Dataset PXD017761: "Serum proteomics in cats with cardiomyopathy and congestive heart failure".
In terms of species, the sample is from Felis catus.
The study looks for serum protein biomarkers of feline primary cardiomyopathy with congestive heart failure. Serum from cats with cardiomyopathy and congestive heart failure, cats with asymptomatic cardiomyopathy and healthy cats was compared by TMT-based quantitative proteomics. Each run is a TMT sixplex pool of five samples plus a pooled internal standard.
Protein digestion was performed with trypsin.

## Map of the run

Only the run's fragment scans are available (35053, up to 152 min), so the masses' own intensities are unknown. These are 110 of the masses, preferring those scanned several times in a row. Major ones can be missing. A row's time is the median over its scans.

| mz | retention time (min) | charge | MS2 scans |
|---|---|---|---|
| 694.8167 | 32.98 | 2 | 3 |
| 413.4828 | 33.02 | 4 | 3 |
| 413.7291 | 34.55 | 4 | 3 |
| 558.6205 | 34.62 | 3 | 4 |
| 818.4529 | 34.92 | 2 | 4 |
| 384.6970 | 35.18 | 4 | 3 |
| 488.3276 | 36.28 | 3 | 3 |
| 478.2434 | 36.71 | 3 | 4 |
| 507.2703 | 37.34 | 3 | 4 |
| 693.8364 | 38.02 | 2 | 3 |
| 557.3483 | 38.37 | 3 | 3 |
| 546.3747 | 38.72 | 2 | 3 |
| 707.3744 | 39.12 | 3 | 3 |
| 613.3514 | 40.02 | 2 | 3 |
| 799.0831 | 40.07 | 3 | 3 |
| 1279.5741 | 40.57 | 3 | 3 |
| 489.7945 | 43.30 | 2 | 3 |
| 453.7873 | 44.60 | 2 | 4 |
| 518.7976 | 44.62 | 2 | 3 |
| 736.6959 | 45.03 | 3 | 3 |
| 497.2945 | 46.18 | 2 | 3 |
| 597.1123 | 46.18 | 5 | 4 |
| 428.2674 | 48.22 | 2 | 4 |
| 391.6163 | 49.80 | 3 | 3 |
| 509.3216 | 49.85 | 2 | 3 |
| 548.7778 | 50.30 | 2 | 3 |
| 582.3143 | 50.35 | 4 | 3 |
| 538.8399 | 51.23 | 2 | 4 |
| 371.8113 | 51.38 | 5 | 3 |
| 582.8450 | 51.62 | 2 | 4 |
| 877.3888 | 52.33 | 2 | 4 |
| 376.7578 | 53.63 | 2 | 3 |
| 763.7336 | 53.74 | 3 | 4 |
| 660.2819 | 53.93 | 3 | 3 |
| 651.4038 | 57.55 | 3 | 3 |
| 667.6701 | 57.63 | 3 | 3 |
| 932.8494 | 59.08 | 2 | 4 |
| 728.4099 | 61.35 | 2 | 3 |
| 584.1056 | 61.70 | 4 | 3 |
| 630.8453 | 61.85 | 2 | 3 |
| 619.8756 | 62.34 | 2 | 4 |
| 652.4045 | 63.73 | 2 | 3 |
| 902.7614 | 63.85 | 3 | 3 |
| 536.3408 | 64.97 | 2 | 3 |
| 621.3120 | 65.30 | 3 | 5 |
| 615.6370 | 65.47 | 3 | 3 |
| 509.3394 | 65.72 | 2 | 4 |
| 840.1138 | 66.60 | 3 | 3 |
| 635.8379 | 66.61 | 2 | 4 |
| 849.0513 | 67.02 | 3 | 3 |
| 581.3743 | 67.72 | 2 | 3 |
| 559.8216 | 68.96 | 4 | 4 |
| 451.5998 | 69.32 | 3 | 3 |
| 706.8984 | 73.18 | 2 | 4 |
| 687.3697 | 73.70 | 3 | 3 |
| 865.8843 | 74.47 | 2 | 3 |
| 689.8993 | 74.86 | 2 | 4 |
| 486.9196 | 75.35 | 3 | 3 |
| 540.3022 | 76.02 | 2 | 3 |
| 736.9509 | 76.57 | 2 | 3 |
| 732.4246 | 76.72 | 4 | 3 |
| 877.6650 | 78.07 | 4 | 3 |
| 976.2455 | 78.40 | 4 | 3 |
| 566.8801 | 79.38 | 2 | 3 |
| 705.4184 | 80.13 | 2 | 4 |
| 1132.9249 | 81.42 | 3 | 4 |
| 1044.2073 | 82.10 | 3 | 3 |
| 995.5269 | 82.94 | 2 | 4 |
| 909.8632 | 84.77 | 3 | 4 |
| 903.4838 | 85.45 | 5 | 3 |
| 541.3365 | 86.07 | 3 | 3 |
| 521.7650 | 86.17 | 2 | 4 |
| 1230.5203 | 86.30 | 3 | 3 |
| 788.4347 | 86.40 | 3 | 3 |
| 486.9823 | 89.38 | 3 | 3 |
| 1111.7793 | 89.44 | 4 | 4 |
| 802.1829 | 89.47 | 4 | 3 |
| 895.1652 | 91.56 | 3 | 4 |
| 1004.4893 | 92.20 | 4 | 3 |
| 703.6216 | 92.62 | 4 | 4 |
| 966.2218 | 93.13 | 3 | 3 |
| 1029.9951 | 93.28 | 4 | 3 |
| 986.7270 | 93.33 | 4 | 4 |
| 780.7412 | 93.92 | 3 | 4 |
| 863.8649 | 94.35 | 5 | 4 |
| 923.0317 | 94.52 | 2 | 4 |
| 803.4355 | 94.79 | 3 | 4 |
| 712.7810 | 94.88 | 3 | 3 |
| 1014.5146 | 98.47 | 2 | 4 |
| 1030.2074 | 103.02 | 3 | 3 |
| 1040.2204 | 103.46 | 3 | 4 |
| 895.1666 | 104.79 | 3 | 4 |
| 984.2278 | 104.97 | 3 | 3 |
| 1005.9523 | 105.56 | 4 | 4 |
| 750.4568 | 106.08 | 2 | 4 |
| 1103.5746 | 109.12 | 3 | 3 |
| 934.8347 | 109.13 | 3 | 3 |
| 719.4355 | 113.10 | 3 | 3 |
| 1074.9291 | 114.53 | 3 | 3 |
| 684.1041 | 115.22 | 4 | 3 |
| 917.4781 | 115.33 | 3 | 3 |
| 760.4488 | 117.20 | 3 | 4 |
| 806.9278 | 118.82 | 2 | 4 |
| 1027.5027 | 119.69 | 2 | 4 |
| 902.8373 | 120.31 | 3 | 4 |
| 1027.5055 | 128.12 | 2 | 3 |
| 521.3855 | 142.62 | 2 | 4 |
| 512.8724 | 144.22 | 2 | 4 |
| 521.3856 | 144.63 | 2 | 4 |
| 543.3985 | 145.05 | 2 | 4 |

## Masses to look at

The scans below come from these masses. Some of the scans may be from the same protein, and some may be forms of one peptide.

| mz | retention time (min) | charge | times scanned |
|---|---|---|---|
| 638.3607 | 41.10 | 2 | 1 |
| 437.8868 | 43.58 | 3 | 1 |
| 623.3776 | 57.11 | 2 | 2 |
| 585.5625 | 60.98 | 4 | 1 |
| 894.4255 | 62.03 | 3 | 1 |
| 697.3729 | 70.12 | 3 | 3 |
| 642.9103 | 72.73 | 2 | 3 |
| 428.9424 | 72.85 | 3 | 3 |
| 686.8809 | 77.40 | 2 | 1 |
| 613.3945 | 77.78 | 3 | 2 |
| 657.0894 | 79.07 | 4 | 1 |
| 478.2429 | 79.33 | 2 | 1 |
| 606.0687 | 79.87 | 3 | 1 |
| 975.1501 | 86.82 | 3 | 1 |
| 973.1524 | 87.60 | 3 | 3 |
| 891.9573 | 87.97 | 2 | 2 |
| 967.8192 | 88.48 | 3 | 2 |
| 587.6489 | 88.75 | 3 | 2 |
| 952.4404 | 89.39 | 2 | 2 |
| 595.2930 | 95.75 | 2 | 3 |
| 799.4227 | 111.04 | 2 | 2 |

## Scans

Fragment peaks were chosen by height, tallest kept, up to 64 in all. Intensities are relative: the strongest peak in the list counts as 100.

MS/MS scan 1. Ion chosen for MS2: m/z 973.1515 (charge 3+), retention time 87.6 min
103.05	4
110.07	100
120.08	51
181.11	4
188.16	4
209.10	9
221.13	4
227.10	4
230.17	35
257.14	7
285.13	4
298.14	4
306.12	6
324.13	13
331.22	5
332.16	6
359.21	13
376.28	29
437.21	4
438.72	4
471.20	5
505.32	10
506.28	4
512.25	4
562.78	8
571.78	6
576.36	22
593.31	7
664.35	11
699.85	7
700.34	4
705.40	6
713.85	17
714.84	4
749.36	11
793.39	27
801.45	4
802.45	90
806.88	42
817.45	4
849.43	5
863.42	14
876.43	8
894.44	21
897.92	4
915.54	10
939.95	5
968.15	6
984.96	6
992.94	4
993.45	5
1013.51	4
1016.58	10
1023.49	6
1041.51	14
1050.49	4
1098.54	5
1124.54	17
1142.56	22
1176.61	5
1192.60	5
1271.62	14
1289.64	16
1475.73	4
Ion assignments: no assignments
Proposed peptides: unassigned

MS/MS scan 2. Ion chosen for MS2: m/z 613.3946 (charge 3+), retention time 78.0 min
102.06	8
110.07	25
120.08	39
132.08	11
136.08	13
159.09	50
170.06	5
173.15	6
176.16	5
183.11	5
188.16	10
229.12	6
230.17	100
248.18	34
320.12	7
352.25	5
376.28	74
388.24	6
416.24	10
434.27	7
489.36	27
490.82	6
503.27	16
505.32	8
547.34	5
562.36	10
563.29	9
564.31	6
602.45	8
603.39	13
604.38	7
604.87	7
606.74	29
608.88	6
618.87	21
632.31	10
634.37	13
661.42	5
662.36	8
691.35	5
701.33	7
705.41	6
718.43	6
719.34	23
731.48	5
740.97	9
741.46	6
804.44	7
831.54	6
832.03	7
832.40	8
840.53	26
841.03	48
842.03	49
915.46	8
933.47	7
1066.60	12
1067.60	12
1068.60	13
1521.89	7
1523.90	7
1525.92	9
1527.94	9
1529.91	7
Ion assignments:
y1 376.28
y2 489.36
y3 602.45
b7++ 618.87
whole tag 230.17
Proposed peptides:
1. [+229.1629]-K[+229.1629]QSALVELLK[+229.1629] + a sodium ion in place of a proton (+21.982 Da) (site open)	about even, 40%
Protein: Albumin (ALB, P49064), if the peptide is right

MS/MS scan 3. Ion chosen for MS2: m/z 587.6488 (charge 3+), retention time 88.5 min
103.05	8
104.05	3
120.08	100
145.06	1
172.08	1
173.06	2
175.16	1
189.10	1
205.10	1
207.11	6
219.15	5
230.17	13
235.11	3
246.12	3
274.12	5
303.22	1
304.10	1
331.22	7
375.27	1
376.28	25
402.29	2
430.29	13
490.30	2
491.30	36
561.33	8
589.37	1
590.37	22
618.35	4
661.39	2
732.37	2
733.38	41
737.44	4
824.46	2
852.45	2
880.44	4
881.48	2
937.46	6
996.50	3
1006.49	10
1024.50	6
Ion assignments:
y1 376.28
y2 491.30
y3 590.37
y4 737.44
b1 331.22
b2 430.29
b3 561.33
b4 618.35
b5 733.38
b6 880.44
b7 937.46
b8 1024.50
b8-H2O 1006.49
a1 303.22
a2 402.29
a6 852.45
a8 996.50
GS internal 145.06
GD internal 173.06
FG internal 205.10
SF-CO internal 207.11
SF internal 235.11
MGD internal 304.10
Imm-M 104.05
Imm-F 120.08
whole tag 230.17
Proposed peptides:
1. [+229.1629]-TVMGDFGSFVDK[+229.1629]	almost certain, 99%
Protein: Albumin (ALB, P49064)

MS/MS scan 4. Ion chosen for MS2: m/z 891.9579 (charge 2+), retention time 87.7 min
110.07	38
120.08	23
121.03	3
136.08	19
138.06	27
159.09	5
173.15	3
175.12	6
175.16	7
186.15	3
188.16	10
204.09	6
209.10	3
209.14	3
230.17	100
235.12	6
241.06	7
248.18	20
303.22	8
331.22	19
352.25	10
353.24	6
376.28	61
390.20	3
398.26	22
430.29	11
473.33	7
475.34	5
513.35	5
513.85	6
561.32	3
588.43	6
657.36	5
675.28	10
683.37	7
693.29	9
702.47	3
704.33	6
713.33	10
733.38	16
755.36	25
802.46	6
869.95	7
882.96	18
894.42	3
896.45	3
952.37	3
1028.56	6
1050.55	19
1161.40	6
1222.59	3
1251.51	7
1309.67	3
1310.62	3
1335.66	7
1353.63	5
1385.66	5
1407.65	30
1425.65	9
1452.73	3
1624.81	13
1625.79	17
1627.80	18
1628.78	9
Ion assignments:
y1 376.28
y7 1028.56
y9 1222.59
y10 1353.63
b1 331.22
b2 430.29
b3 561.32
b5 755.36
b11 1407.65
a1 303.22
precursor-H2O++ 882.96
Imm-F 120.08
whole tag 230.17
Proposed peptides:
1. [+229.1629]-TVMGDFGSFVDK[+229.1629] and a sodium ion in place of a proton (+21.982 Da), position not fixed by the fragments	about even, 40%
Protein: Albumin (ALB, P49064), if the peptide is right

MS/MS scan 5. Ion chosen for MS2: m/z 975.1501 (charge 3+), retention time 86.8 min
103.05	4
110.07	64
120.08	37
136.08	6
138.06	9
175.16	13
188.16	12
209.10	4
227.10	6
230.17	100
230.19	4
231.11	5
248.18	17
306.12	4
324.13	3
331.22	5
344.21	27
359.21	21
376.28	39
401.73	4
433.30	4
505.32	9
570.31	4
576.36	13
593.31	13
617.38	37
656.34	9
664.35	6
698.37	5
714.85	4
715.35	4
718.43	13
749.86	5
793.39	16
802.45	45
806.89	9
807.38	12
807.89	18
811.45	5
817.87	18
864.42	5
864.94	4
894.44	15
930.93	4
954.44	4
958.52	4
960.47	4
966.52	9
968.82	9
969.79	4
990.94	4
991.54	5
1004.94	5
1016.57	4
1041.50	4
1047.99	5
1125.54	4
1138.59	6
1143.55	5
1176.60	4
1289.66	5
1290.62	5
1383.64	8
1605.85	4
Ion assignments:
y1 376.28
y2 505.32
y3 576.36
y5 802.45
y5++ 401.73
y7 1016.57
y8 1176.60
b1 359.21
b3 593.31
b4 664.35
b5 793.39
b6 894.44
b7 1041.50
b12++ 817.87
b14++ 954.44
b15++ 1004.94
a1 331.22
HA internal 209.10
PE internal 227.10
Imm-H 110.07
Imm-F 120.08
whole tag 230.17
Proposed peptides:
1. [+229.1629]-EFSAETFTFHADLC[+57.0215]TLPEAEK[+229.1629] and a sodium ion in place of a proton (+21.982 Da), position not fixed by the fragments	highly likely, 90%
Protein: Albumin (ALB, P49064)

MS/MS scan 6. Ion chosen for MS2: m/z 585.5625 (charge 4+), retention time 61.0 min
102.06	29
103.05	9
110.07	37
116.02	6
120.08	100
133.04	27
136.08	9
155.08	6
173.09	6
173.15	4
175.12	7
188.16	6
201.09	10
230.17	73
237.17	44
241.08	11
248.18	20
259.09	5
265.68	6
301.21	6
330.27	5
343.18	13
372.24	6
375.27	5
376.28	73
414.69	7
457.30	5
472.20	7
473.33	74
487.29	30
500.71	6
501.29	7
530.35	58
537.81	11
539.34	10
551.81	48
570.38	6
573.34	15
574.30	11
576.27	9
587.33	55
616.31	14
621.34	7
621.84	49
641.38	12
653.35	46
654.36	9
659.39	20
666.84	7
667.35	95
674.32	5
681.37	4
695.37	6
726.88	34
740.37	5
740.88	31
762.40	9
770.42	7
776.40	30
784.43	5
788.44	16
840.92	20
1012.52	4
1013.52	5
Ion assignments:
y1 376.28
y2 473.33
y2++ 237.17
y3 530.35
y3++ 265.68
y4 659.39
y5 788.44
b1 301.21
b2 372.24
b3 501.29
b4 616.31
b5++ 487.29
b6++ 551.81
b7++ 587.33
b8++ 667.35
b9++ 740.88
b10++ 776.40
b11++ 840.92
y4-H2O 641.38
y5-H2O 770.42
GP internal 155.08
AE-CO internal 173.09
AE internal 201.09
EE-H2O internal 241.08
EE internal 259.09
Imm-E 102.06
Imm-F 120.08
Imm-C(cam) 133.04
whole tag 230.17
Proposed peptides:
1. [+229.1629]-AAEDK[+229.1629]EAC[+57.0215]FAEEGPK[+229.1629]	almost certain, 99%
Protein: Albumin (ALB, P49064)

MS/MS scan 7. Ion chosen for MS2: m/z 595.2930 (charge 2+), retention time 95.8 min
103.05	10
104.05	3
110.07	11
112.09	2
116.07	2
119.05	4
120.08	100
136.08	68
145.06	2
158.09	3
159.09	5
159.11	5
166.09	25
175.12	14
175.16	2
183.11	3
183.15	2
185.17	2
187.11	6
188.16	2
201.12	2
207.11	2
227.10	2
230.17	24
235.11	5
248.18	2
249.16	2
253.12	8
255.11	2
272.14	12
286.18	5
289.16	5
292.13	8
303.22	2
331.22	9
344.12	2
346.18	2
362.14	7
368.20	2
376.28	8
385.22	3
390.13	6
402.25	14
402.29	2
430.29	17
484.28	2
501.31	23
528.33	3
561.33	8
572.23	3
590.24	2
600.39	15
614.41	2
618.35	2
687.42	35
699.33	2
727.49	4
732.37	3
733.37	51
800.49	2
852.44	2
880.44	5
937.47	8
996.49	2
Against scan 3, the neutral mass is about 571.35 Da lighter. Recurring here: scan 3's b1, b2, b3, b4, b5, b6 and b7. Shifted by that mass: scan 3's y4 to 166.09 (y1 here).
Ion assignments:
y1 166.09
y2 253.12
y5 572.23
b1 331.22
b2 430.29
b3 561.33
b4 618.35
b5 733.37
b6 880.44
b7 937.47
y2-H2O 235.11
y3-H2O 292.13
a1 303.22
a2 402.29
GS internal 145.06
Imm-M 104.05
Imm-F 120.08
whole tag 230.17
Proposed peptides:
1. [+229.1629]-TVMGDFGSF	almost certain, 99%
Protein: Albumin (ALB, P49064)

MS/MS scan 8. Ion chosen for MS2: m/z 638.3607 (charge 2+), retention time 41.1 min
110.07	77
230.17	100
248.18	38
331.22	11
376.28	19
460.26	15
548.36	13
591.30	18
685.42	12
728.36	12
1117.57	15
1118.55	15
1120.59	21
Ion assignments:
y1 376.28
y3 548.36
y4 685.42
b1 331.22
b2 460.26
b3 591.30
b4 728.36
Imm-H 110.07
whole tag 230.17
Proposed peptides:
1. [+229.1629]-TEMHTAK[+229.1629]	almost certain, 99%
Protein: Ig-like domain-containing protein (A0ABI7Y2L6)

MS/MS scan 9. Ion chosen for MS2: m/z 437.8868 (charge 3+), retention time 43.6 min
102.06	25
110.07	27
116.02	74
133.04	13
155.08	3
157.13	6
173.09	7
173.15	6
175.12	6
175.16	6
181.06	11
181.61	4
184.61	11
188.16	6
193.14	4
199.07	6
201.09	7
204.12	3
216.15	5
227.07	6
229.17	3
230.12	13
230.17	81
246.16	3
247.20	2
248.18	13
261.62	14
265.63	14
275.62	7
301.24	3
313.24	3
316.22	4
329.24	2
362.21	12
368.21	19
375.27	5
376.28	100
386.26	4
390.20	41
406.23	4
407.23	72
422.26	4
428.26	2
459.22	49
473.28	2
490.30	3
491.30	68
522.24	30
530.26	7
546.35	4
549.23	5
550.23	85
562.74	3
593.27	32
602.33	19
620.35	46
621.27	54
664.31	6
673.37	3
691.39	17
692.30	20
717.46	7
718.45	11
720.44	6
Ion assignments:
y1 376.28
y2 491.30
y2++ 246.16
y3 620.35
y4 691.39
b1 390.20
b2 550.23
b3 621.27
b4 692.30
y3-H2O 602.33
y4-H2O 673.37
a1 362.21
a2 522.24
a3 593.27
a4 664.31
AE-CO internal 173.09
AE internal 201.09
Imm-E 102.06
Imm-C(cam) 133.04
whole tag 230.17
Proposed peptides:
1. [+229.1629]-C[+57.0215]C[+57.0215]AAEDK[+229.1629]	almost certain, 99%
Protein: Albumin (ALB, P49064)

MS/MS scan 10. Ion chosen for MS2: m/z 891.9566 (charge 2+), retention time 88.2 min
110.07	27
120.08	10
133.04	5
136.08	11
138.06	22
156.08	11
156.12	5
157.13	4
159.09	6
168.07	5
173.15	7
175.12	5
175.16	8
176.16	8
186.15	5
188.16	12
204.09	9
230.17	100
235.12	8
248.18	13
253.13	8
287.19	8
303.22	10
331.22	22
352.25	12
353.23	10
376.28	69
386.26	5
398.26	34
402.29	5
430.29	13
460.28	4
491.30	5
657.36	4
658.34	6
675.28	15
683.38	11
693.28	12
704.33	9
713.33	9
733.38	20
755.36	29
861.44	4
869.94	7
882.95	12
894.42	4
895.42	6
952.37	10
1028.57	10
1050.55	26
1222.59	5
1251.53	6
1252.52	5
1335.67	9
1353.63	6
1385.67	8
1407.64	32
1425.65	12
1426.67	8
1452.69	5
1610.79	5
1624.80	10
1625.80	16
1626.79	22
Ion assignments:
y1 376.28
y7 1050.55
y9 1222.59
y10 1353.63
y11 1452.69
b1 331.22
b2 430.29
b5 733.38
b11 1407.64
a1 303.22
a2 402.29
precursor-H2O++ 882.95
Imm-F 120.08
whole tag 230.17
Proposed peptides:
1. [+229.1629]-TVMGDFGSFVDK[+229.1629] plus a sodium ion in place of a proton (+21.982 Da), site not determined	about even, 40%
Protein: Albumin (ALB, P49064), if the peptide is right

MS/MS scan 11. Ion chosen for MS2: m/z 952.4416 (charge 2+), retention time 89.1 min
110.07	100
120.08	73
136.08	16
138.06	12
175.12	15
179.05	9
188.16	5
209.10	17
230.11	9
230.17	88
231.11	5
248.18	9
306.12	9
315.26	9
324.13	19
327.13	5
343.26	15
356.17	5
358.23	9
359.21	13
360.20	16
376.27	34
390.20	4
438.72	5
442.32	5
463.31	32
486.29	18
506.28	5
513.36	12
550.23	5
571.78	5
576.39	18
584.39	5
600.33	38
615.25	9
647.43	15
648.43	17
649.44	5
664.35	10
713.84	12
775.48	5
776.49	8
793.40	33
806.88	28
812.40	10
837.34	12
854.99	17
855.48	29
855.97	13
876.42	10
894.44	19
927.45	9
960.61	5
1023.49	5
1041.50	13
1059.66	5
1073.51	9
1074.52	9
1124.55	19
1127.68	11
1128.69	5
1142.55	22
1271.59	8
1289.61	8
Against scan 5, the neutral mass is about 1019.56 Da lighter. The peaks in common include scan 5's b1, b4, b5, b6 and b7.
Ion assignments:
y1 179.05
y5 615.25
b1 359.21
b2 506.28
b4 664.35
b5 793.40
b6 894.44
b7 1041.50
b8 1142.55
b9 1289.61
b10++ 713.84
b12++ 806.88
b6-H2O 876.42
b7-H2O 1023.49
b8-H2O 1124.55
HAD internal 324.13
FHA internal 356.17
Imm-H 110.07
Imm-F 120.08
whole tag 230.17
Proposed peptides:
1. [+229.1629]-EFSAETFTFHADLC[+57.0215]	almost certain, 99%
Protein: Albumin (ALB, P49064)

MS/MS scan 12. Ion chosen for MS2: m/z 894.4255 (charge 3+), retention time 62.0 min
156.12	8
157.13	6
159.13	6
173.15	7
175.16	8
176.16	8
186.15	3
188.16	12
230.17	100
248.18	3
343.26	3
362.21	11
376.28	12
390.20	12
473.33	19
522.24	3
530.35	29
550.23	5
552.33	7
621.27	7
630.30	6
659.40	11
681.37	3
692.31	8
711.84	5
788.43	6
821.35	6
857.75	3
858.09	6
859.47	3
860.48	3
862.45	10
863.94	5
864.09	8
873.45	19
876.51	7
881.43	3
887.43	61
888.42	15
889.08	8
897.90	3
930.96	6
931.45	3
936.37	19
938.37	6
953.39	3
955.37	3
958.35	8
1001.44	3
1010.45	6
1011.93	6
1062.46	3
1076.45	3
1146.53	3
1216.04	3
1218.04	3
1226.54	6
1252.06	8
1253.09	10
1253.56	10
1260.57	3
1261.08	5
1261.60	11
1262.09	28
Ion assignments: no assignments
Proposed peptides: unassigned

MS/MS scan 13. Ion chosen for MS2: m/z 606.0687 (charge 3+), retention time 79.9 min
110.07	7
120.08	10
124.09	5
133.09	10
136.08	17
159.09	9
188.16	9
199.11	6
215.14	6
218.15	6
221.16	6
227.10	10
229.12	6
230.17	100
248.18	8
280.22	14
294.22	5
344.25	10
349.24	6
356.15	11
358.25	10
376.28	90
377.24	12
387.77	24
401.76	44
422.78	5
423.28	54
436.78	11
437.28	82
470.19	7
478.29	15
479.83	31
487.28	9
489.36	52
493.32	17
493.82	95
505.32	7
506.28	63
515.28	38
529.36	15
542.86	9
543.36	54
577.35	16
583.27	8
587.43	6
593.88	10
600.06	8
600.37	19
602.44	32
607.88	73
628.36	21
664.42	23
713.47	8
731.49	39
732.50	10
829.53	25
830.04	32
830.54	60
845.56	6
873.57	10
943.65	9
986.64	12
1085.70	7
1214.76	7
Ion assignments:
y1 376.28
y2 489.36
y3 602.44
y4 731.49
y6 943.65
b1 587.43
b1++ 294.22
b2++ 358.25
b3++ 401.76
b4 873.57
b4++ 437.28
b5 986.64
b5++ 493.82
b6 1085.70
b6++ 543.36
b7 1214.76
b7++ 607.88
b8++ 664.42
y4-H2O 713.47
b2-H2O++ 349.24
precursor-H2O+++ 600.06
VE internal 229.12
whole tag 230.17
Proposed peptides:
1. [+229.1629]-K[+229.1629]QSALVELLK[+229.1629]	almost certain, 99%
Protein: Albumin (ALB, P49064)

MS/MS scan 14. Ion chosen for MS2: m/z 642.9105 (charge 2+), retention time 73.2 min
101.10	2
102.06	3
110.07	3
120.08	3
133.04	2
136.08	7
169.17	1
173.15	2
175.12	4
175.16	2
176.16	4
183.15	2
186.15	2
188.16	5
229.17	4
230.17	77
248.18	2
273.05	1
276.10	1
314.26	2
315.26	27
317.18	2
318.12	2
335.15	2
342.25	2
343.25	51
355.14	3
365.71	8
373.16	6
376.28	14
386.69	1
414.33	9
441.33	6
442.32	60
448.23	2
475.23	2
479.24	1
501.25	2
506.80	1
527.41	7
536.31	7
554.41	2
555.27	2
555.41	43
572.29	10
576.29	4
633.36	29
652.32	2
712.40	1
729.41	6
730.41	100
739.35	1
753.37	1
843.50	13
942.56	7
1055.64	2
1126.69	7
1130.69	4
Ion assignments:
y1 376.28
y2 536.31
y3 633.36
y4 730.41
y4++ 365.71
y5 843.50
y6 942.56
b1 343.25
b2 442.32
b3 555.41
y4-H2O 712.40
a1 315.26
a2 414.33
a3 527.41
PPC[+57.0215] internal 355.14
Imm-C(cam) 133.04
whole tag 230.17
Proposed peptides:
1. [+229.1629]-IVLPPC[+57.0215]K[+229.1629]	almost certain, 99%
Protein: Ig-like domain-containing protein (A0ABI7Y2L6)

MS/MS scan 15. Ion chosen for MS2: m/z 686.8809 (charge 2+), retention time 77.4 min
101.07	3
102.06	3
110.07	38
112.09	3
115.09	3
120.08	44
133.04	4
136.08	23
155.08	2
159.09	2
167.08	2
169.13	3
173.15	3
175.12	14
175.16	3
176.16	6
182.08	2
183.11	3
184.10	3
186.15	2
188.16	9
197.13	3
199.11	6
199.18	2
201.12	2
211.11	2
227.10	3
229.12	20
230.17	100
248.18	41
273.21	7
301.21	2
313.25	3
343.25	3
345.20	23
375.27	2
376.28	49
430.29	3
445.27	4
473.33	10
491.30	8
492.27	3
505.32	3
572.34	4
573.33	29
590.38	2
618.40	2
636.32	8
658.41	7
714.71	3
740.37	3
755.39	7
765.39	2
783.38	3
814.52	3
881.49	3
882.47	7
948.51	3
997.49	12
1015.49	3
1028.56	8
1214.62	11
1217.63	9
Relative to scan 3, this peptide measures about 388.18 Da lighter. The peaks in common include scan 3's y1, y2 and y3. Moved by the same mass: that scan's b5 to 345.20 (b1 here), b6 to 492.27 (b2 here), b8 to 636.32 (b4 here).
Ion assignments:
y1 376.28
y2 491.30
y3 590.38
y6 881.49
y7 1028.56
b1 345.20
b2 492.27
b4 636.32
b5 783.38
b6 882.47
b7 997.49
b5-H2O 765.39
a5 755.39
Imm-F 120.08
whole tag 230.17
Proposed peptides:
1. [+229.1629]-DFGSFVDK[+229.1629]	almost certain, 98%
Protein: Albumin (ALB, P49064)

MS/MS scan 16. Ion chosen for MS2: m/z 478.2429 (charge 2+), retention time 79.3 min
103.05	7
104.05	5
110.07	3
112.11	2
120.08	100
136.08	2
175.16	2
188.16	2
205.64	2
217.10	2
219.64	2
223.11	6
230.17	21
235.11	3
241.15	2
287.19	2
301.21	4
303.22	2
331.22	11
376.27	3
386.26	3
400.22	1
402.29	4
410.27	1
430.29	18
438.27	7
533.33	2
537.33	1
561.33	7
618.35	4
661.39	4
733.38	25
Relative to scan 7, the neutral mass is about 234.10 Da lighter. Shared peaks include scan 7's b1, b2, b3, b4 and b5.
Ion assignments:
y2 223.11
b1 331.22
b2 430.29
b3 561.33
b4 618.35
b5 733.38
a1 303.22
a2 402.29
a3 533.33
Imm-M 104.05
Imm-F 120.08
whole tag 230.17
Proposed peptides:
1. [+229.1629]-TVMGDFG	highly likely, 95%
Protein: Albumin (ALB, P49064)

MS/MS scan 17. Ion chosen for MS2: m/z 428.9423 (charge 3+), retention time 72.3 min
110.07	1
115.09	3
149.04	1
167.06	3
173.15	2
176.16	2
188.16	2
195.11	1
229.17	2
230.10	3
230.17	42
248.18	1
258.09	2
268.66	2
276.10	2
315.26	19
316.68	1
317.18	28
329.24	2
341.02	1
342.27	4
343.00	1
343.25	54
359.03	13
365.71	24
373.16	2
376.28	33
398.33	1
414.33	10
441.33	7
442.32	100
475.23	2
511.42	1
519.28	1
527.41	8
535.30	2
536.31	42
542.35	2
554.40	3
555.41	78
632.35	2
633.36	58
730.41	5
Same neutral mass as scan 14, at another charge. Recurring here: scan 14's b1, b2, b3, y1, y2, y3, y4 and y4++.
Ion assignments:
y1 376.28
y2 536.31
y2++ 268.66
y3 633.36
y3++ 317.18
y4 730.41
y4++ 365.71
b1 343.25
b2 442.32
b3 555.41
y2-NH3 519.28
a1 315.26
a2 414.33
a3 527.41
PP internal 195.11
PC[+57.0215]-CO internal 230.10
PC[+57.0215] internal 258.09
whole tag 230.17
Proposed peptides:
1. [+229.1629]-IVLPPC[+57.0215]K[+229.1629]	almost certain, 99%
Protein: Ig-like domain-containing protein (A0ABI7Y2L6)

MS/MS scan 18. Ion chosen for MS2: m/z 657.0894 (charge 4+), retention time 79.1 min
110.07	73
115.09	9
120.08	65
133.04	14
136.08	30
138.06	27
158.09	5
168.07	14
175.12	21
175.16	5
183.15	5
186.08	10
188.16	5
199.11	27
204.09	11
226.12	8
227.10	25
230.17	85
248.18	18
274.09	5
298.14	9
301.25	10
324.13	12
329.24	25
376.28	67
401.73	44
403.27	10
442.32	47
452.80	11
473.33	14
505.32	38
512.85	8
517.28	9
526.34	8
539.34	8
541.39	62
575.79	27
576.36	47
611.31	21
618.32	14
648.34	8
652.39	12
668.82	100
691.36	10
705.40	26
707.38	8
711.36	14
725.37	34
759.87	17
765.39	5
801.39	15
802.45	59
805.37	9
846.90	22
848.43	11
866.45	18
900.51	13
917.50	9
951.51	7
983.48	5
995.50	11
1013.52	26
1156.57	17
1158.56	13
Compared with scan 5, this peptide measures about 298.10 Da lighter. The peaks in common include scan 5's y1, y2, y3, y5 and y5++. Shifted by that mass, divided by the ion's charge: scan 5's b12++ to 668.82 (b10++ here), b14++ to 805.37 (b12++ here).
Ion assignments:
y1 376.28
y2 505.32
y3 576.36
y4 705.40
y5 802.45
y5++ 401.73
b3 517.28
b4 618.32
b5 765.39
b6 866.45
b7 1013.52
b8++ 575.79
b9++ 611.31
b10++ 668.82
b11++ 725.37
b12++ 805.37
b6-H2O 848.43
b7-H2O 995.50
b13-H2O++ 846.90
PE-CO internal 199.11
PE internal 227.10
PEA internal 298.14
HAD internal 324.13
Imm-H 110.07
Imm-F 120.08
Imm-C(cam) 133.04
whole tag 230.17
Proposed peptides:
1. [+229.1629]-SAETFTFHADLC[+57.0215]TLPEAEK[+229.1629]	almost certain, 99%
Protein: Albumin (ALB, P49064)

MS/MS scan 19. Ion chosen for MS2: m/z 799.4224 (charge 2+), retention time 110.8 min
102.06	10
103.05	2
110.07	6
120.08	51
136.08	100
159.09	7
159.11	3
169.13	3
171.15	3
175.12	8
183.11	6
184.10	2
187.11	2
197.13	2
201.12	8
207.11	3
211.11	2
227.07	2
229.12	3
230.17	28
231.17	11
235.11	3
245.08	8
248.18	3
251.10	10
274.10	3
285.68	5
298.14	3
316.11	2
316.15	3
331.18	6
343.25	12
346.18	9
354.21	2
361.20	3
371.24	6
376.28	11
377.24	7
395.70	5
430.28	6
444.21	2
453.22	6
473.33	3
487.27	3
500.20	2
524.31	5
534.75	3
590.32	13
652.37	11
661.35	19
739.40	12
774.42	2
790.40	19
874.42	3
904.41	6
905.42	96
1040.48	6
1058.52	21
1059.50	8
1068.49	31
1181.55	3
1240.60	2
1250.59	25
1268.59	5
Ion assignments:
y2 231.17
b1 343.25
b2 430.28
b3 590.32
b4 661.35
b5 790.40
b6 905.42
b7 1068.49
b8 1181.55
b9 1268.59
b9-H2O 1250.59
a9 1240.60
SV-CO internal 159.11
LS-H2O internal 183.11
SV internal 187.11
LS internal 201.12
ED-H2O internal 227.07
ED internal 245.08
AED internal 316.11
Imm-E 102.06
Imm-Y 136.08
whole tag 230.17
Proposed peptides:
1. [+229.1629]-LSC[+57.0215]AEDYLSVVL	almost certain, 99%
Protein: Albumin (ALB, P49064)

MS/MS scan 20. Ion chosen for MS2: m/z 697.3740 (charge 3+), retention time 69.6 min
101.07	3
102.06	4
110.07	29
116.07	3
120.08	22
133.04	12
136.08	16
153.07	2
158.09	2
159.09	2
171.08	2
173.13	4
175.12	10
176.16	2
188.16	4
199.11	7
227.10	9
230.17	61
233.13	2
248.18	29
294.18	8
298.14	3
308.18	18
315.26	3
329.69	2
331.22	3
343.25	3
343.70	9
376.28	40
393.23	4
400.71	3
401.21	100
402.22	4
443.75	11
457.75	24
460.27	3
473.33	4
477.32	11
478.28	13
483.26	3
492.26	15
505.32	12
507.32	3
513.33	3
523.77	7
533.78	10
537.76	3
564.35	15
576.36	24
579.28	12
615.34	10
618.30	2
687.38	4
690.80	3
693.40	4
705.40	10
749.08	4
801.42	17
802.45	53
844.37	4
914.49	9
Against scan 18, the neutral mass is about 535.23 Da lighter. Recurring here: that scan's y1, y2, y3, y4 and y5. Moved by the same mass, divided by the ion's charge: scan 18's b6 to 331.22 (b1 here), b7 to 478.28 (b2 here), b8++ to 308.18 (b3++ here), b9++ to 343.70 (b4++ here), b10++ to 401.21 (b5++ here).
Ion assignments:
y1 376.28
y2 505.32
y3 576.36
y4 705.40
y5 802.45
b1 331.22
b2 478.28
b3 615.34
b3++ 308.18
b4++ 343.70
b5 801.42
b5++ 401.21
b6 914.49
b6++ 457.75
b7++ 537.76
y4-H2O 687.38
b8-H2O++ 579.28
PE-CO internal 199.11
PE internal 227.10
PEA internal 298.14
Imm-E 102.06
Imm-H 110.07
Imm-F 120.08
Imm-C(cam) 133.04
whole tag 230.17
Proposed peptides:
1. [+229.1629]-TFHADLC[+57.0215]TLPEAEK[+229.1629]	almost certain, 99%
Protein: Albumin (ALB, P49064)

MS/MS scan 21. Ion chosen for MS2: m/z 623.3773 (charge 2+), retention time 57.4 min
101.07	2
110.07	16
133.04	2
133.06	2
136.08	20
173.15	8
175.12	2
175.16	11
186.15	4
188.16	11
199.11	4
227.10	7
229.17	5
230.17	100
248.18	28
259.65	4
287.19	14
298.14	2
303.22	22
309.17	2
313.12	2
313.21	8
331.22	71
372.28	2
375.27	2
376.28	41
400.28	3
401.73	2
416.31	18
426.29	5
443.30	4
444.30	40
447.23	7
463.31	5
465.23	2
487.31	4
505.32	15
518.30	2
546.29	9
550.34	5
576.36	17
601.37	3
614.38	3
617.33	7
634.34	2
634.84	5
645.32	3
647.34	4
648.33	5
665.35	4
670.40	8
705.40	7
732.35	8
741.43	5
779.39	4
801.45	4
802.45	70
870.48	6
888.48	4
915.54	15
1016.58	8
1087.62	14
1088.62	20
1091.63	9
Against scan 20, this peptide measures about 844.36 Da lighter. Recurring here: that scan's b1, y1, y2, y3, y4 and y5.
Ion assignments:
y1 376.28
y2 505.32
y3 576.36
y4 705.40
y5 802.45
y5++ 401.73
y6 915.54
b1 331.22
b2 444.30
b4 670.40
b5 741.43
b6 870.48
y2-H2O 487.31
b2-H2O 426.29
a1 303.22
a2 416.31
precursor-H2O++ 614.38
PE-CO internal 199.11
PE internal 227.10
PEA internal 298.14
whole tag 230.17
Proposed peptides:
1. [+229.1629]-TLPEAEK[+229.1629]	almost certain, 99%
Protein: Albumin (ALB, P49064)

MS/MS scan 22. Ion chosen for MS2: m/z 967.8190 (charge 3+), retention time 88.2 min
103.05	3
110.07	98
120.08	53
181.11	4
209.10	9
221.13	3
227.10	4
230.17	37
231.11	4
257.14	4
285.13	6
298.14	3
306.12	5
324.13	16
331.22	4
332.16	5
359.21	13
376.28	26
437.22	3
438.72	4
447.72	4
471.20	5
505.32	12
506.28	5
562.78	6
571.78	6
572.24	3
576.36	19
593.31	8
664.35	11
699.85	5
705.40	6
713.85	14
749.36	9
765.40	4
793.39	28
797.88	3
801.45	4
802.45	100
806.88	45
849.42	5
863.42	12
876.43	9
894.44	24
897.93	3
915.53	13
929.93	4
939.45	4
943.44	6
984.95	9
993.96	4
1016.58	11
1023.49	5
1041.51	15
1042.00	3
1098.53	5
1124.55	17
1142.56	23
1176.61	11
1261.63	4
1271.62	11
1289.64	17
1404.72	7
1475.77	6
Against scan 5, the neutral mass is about 21.99 Da lighter. Recurring here: that scan's b6, b7, y1, y2, y3, y5, y7 and y8. Shifted by that mass, divided by the ion's charge: that scan's b12++ to 806.88, b14++ to 943.44.
Ion assignments:
y1 376.28
y2 505.32
y3 576.36
y4 705.40
y5 802.45
y6 915.53
y7 1016.58
y8 1176.61
y10 1404.72
y11 1475.77
b1 359.21
b2 506.28
b3 593.31
b4 664.35
b5 793.39
b6 894.44
b7 1041.51
b8 1142.56
b10++ 713.85
b11++ 749.36
b12++ 806.88
b13++ 863.42
b14++ 943.44
b15++ 993.96
b6-H2O 876.43
b7-H2O 1023.49
b8-H2O 1124.55
b9-H2O 1271.62
b15-H2O++ 984.95
a1 331.22
a5 765.40
HA-CO internal 181.11
HA internal 209.10
PE internal 227.10
FH-CO internal 257.14
FH internal 285.13
PEA internal 298.14
HAD internal 324.13
HADL internal 437.22
FHAD internal 471.20
Imm-H 110.07
Imm-F 120.08
whole tag 230.17
Proposed peptides:
1. [+229.1629]-EFSAETFTFHADLC[+57.0215]TLPEAEK[+229.1629]	almost certain, 99%
Protein: Albumin (ALB, P49064)

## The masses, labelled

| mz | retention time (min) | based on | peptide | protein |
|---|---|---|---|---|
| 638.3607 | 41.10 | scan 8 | [+229.1629]-TEMHTAK[+229.1629] | Ig-like domain-containing protein (A0ABI7Y2L6) |
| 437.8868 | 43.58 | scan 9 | [+229.1629]-C[+57.0215]C[+57.0215]AAEDK[+229.1629] | ALB |
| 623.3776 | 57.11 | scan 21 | [+229.1629]-TLPEAEK[+229.1629] | ALB |
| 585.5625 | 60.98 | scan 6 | [+229.1629]-AAEDK[+229.1629]EAC[+57.0215]FAEEGPK[+229.1629] | ALB |
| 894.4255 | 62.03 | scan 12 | unlabelled | - |
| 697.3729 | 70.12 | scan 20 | [+229.1629]-TFHADLC[+57.0215]TLPEAEK[+229.1629] | ALB |
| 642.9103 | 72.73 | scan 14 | [+229.1629]-IVLPPC[+57.0215]K[+229.1629] | Ig-like domain-containing protein (A0ABI7Y2L6) |
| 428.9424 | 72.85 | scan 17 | [+229.1629]-IVLPPC[+57.0215]K[+229.1629] | Ig-like domain-containing protein (A0ABI7Y2L6) |
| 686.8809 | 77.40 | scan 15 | [+229.1629]-DFGSFVDK[+229.1629] | ALB |
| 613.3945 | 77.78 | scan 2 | [+229.1629]-K[+229.1629]QSALVELLK[+229.1629] plus a sodium ion in place of a proton (+21.982 Da), site not determined (only a guess) | ALB, if the peptide is right |
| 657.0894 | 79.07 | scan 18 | [+229.1629]-SAETFTFHADLC[+57.0215]TLPEAEK[+229.1629] | ALB |
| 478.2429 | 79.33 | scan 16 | [+229.1629]-TVMGDFG | ALB |
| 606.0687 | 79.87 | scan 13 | [+229.1629]-K[+229.1629]QSALVELLK[+229.1629] | ALB |
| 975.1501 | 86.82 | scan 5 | [+229.1629]-EFSAETFTFHADLC[+57.0215]TLPEAEK[+229.1629] with a sodium ion in place of a proton (+21.982 Da) (unlocalised) | ALB |
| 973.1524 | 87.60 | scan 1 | unlabelled | - |
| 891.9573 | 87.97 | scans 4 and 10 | [+229.1629]-TVMGDFGSFVDK[+229.1629] with a sodium ion in place of a proton (+21.982 Da); the site is not settled (only a guess) | ALB, if the peptide is right |
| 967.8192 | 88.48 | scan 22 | [+229.1629]-EFSAETFTFHADLC[+57.0215]TLPEAEK[+229.1629] | ALB |
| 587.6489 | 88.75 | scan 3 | [+229.1629]-TVMGDFGSFVDK[+229.1629] | ALB |
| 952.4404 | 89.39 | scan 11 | [+229.1629]-EFSAETFTFHADLC[+57.0215] | ALB |
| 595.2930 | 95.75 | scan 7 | [+229.1629]-TVMGDFGSF | ALB |
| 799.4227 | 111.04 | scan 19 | [+229.1629]-LSC[+57.0215]AEDYLSVVL | ALB |

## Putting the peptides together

- Scans 3, 5, 6, 7, 9, 11, 13, 15, 16, 18, 19, 20, 21 and 22: 13 peptides of Albumin (ALB, P49064). These scans cover residues 470-481, 525-545, 549-558 and 570-598 of its 608 residues. Scans 2, 4 and 10 may belong here too.
- Scans 8, 14 and 17: 2 peptides of Ig-like domain-containing protein (A0ABI7Y2L6). These scans cover residues 201-207 and 264-270 of its 431 residues.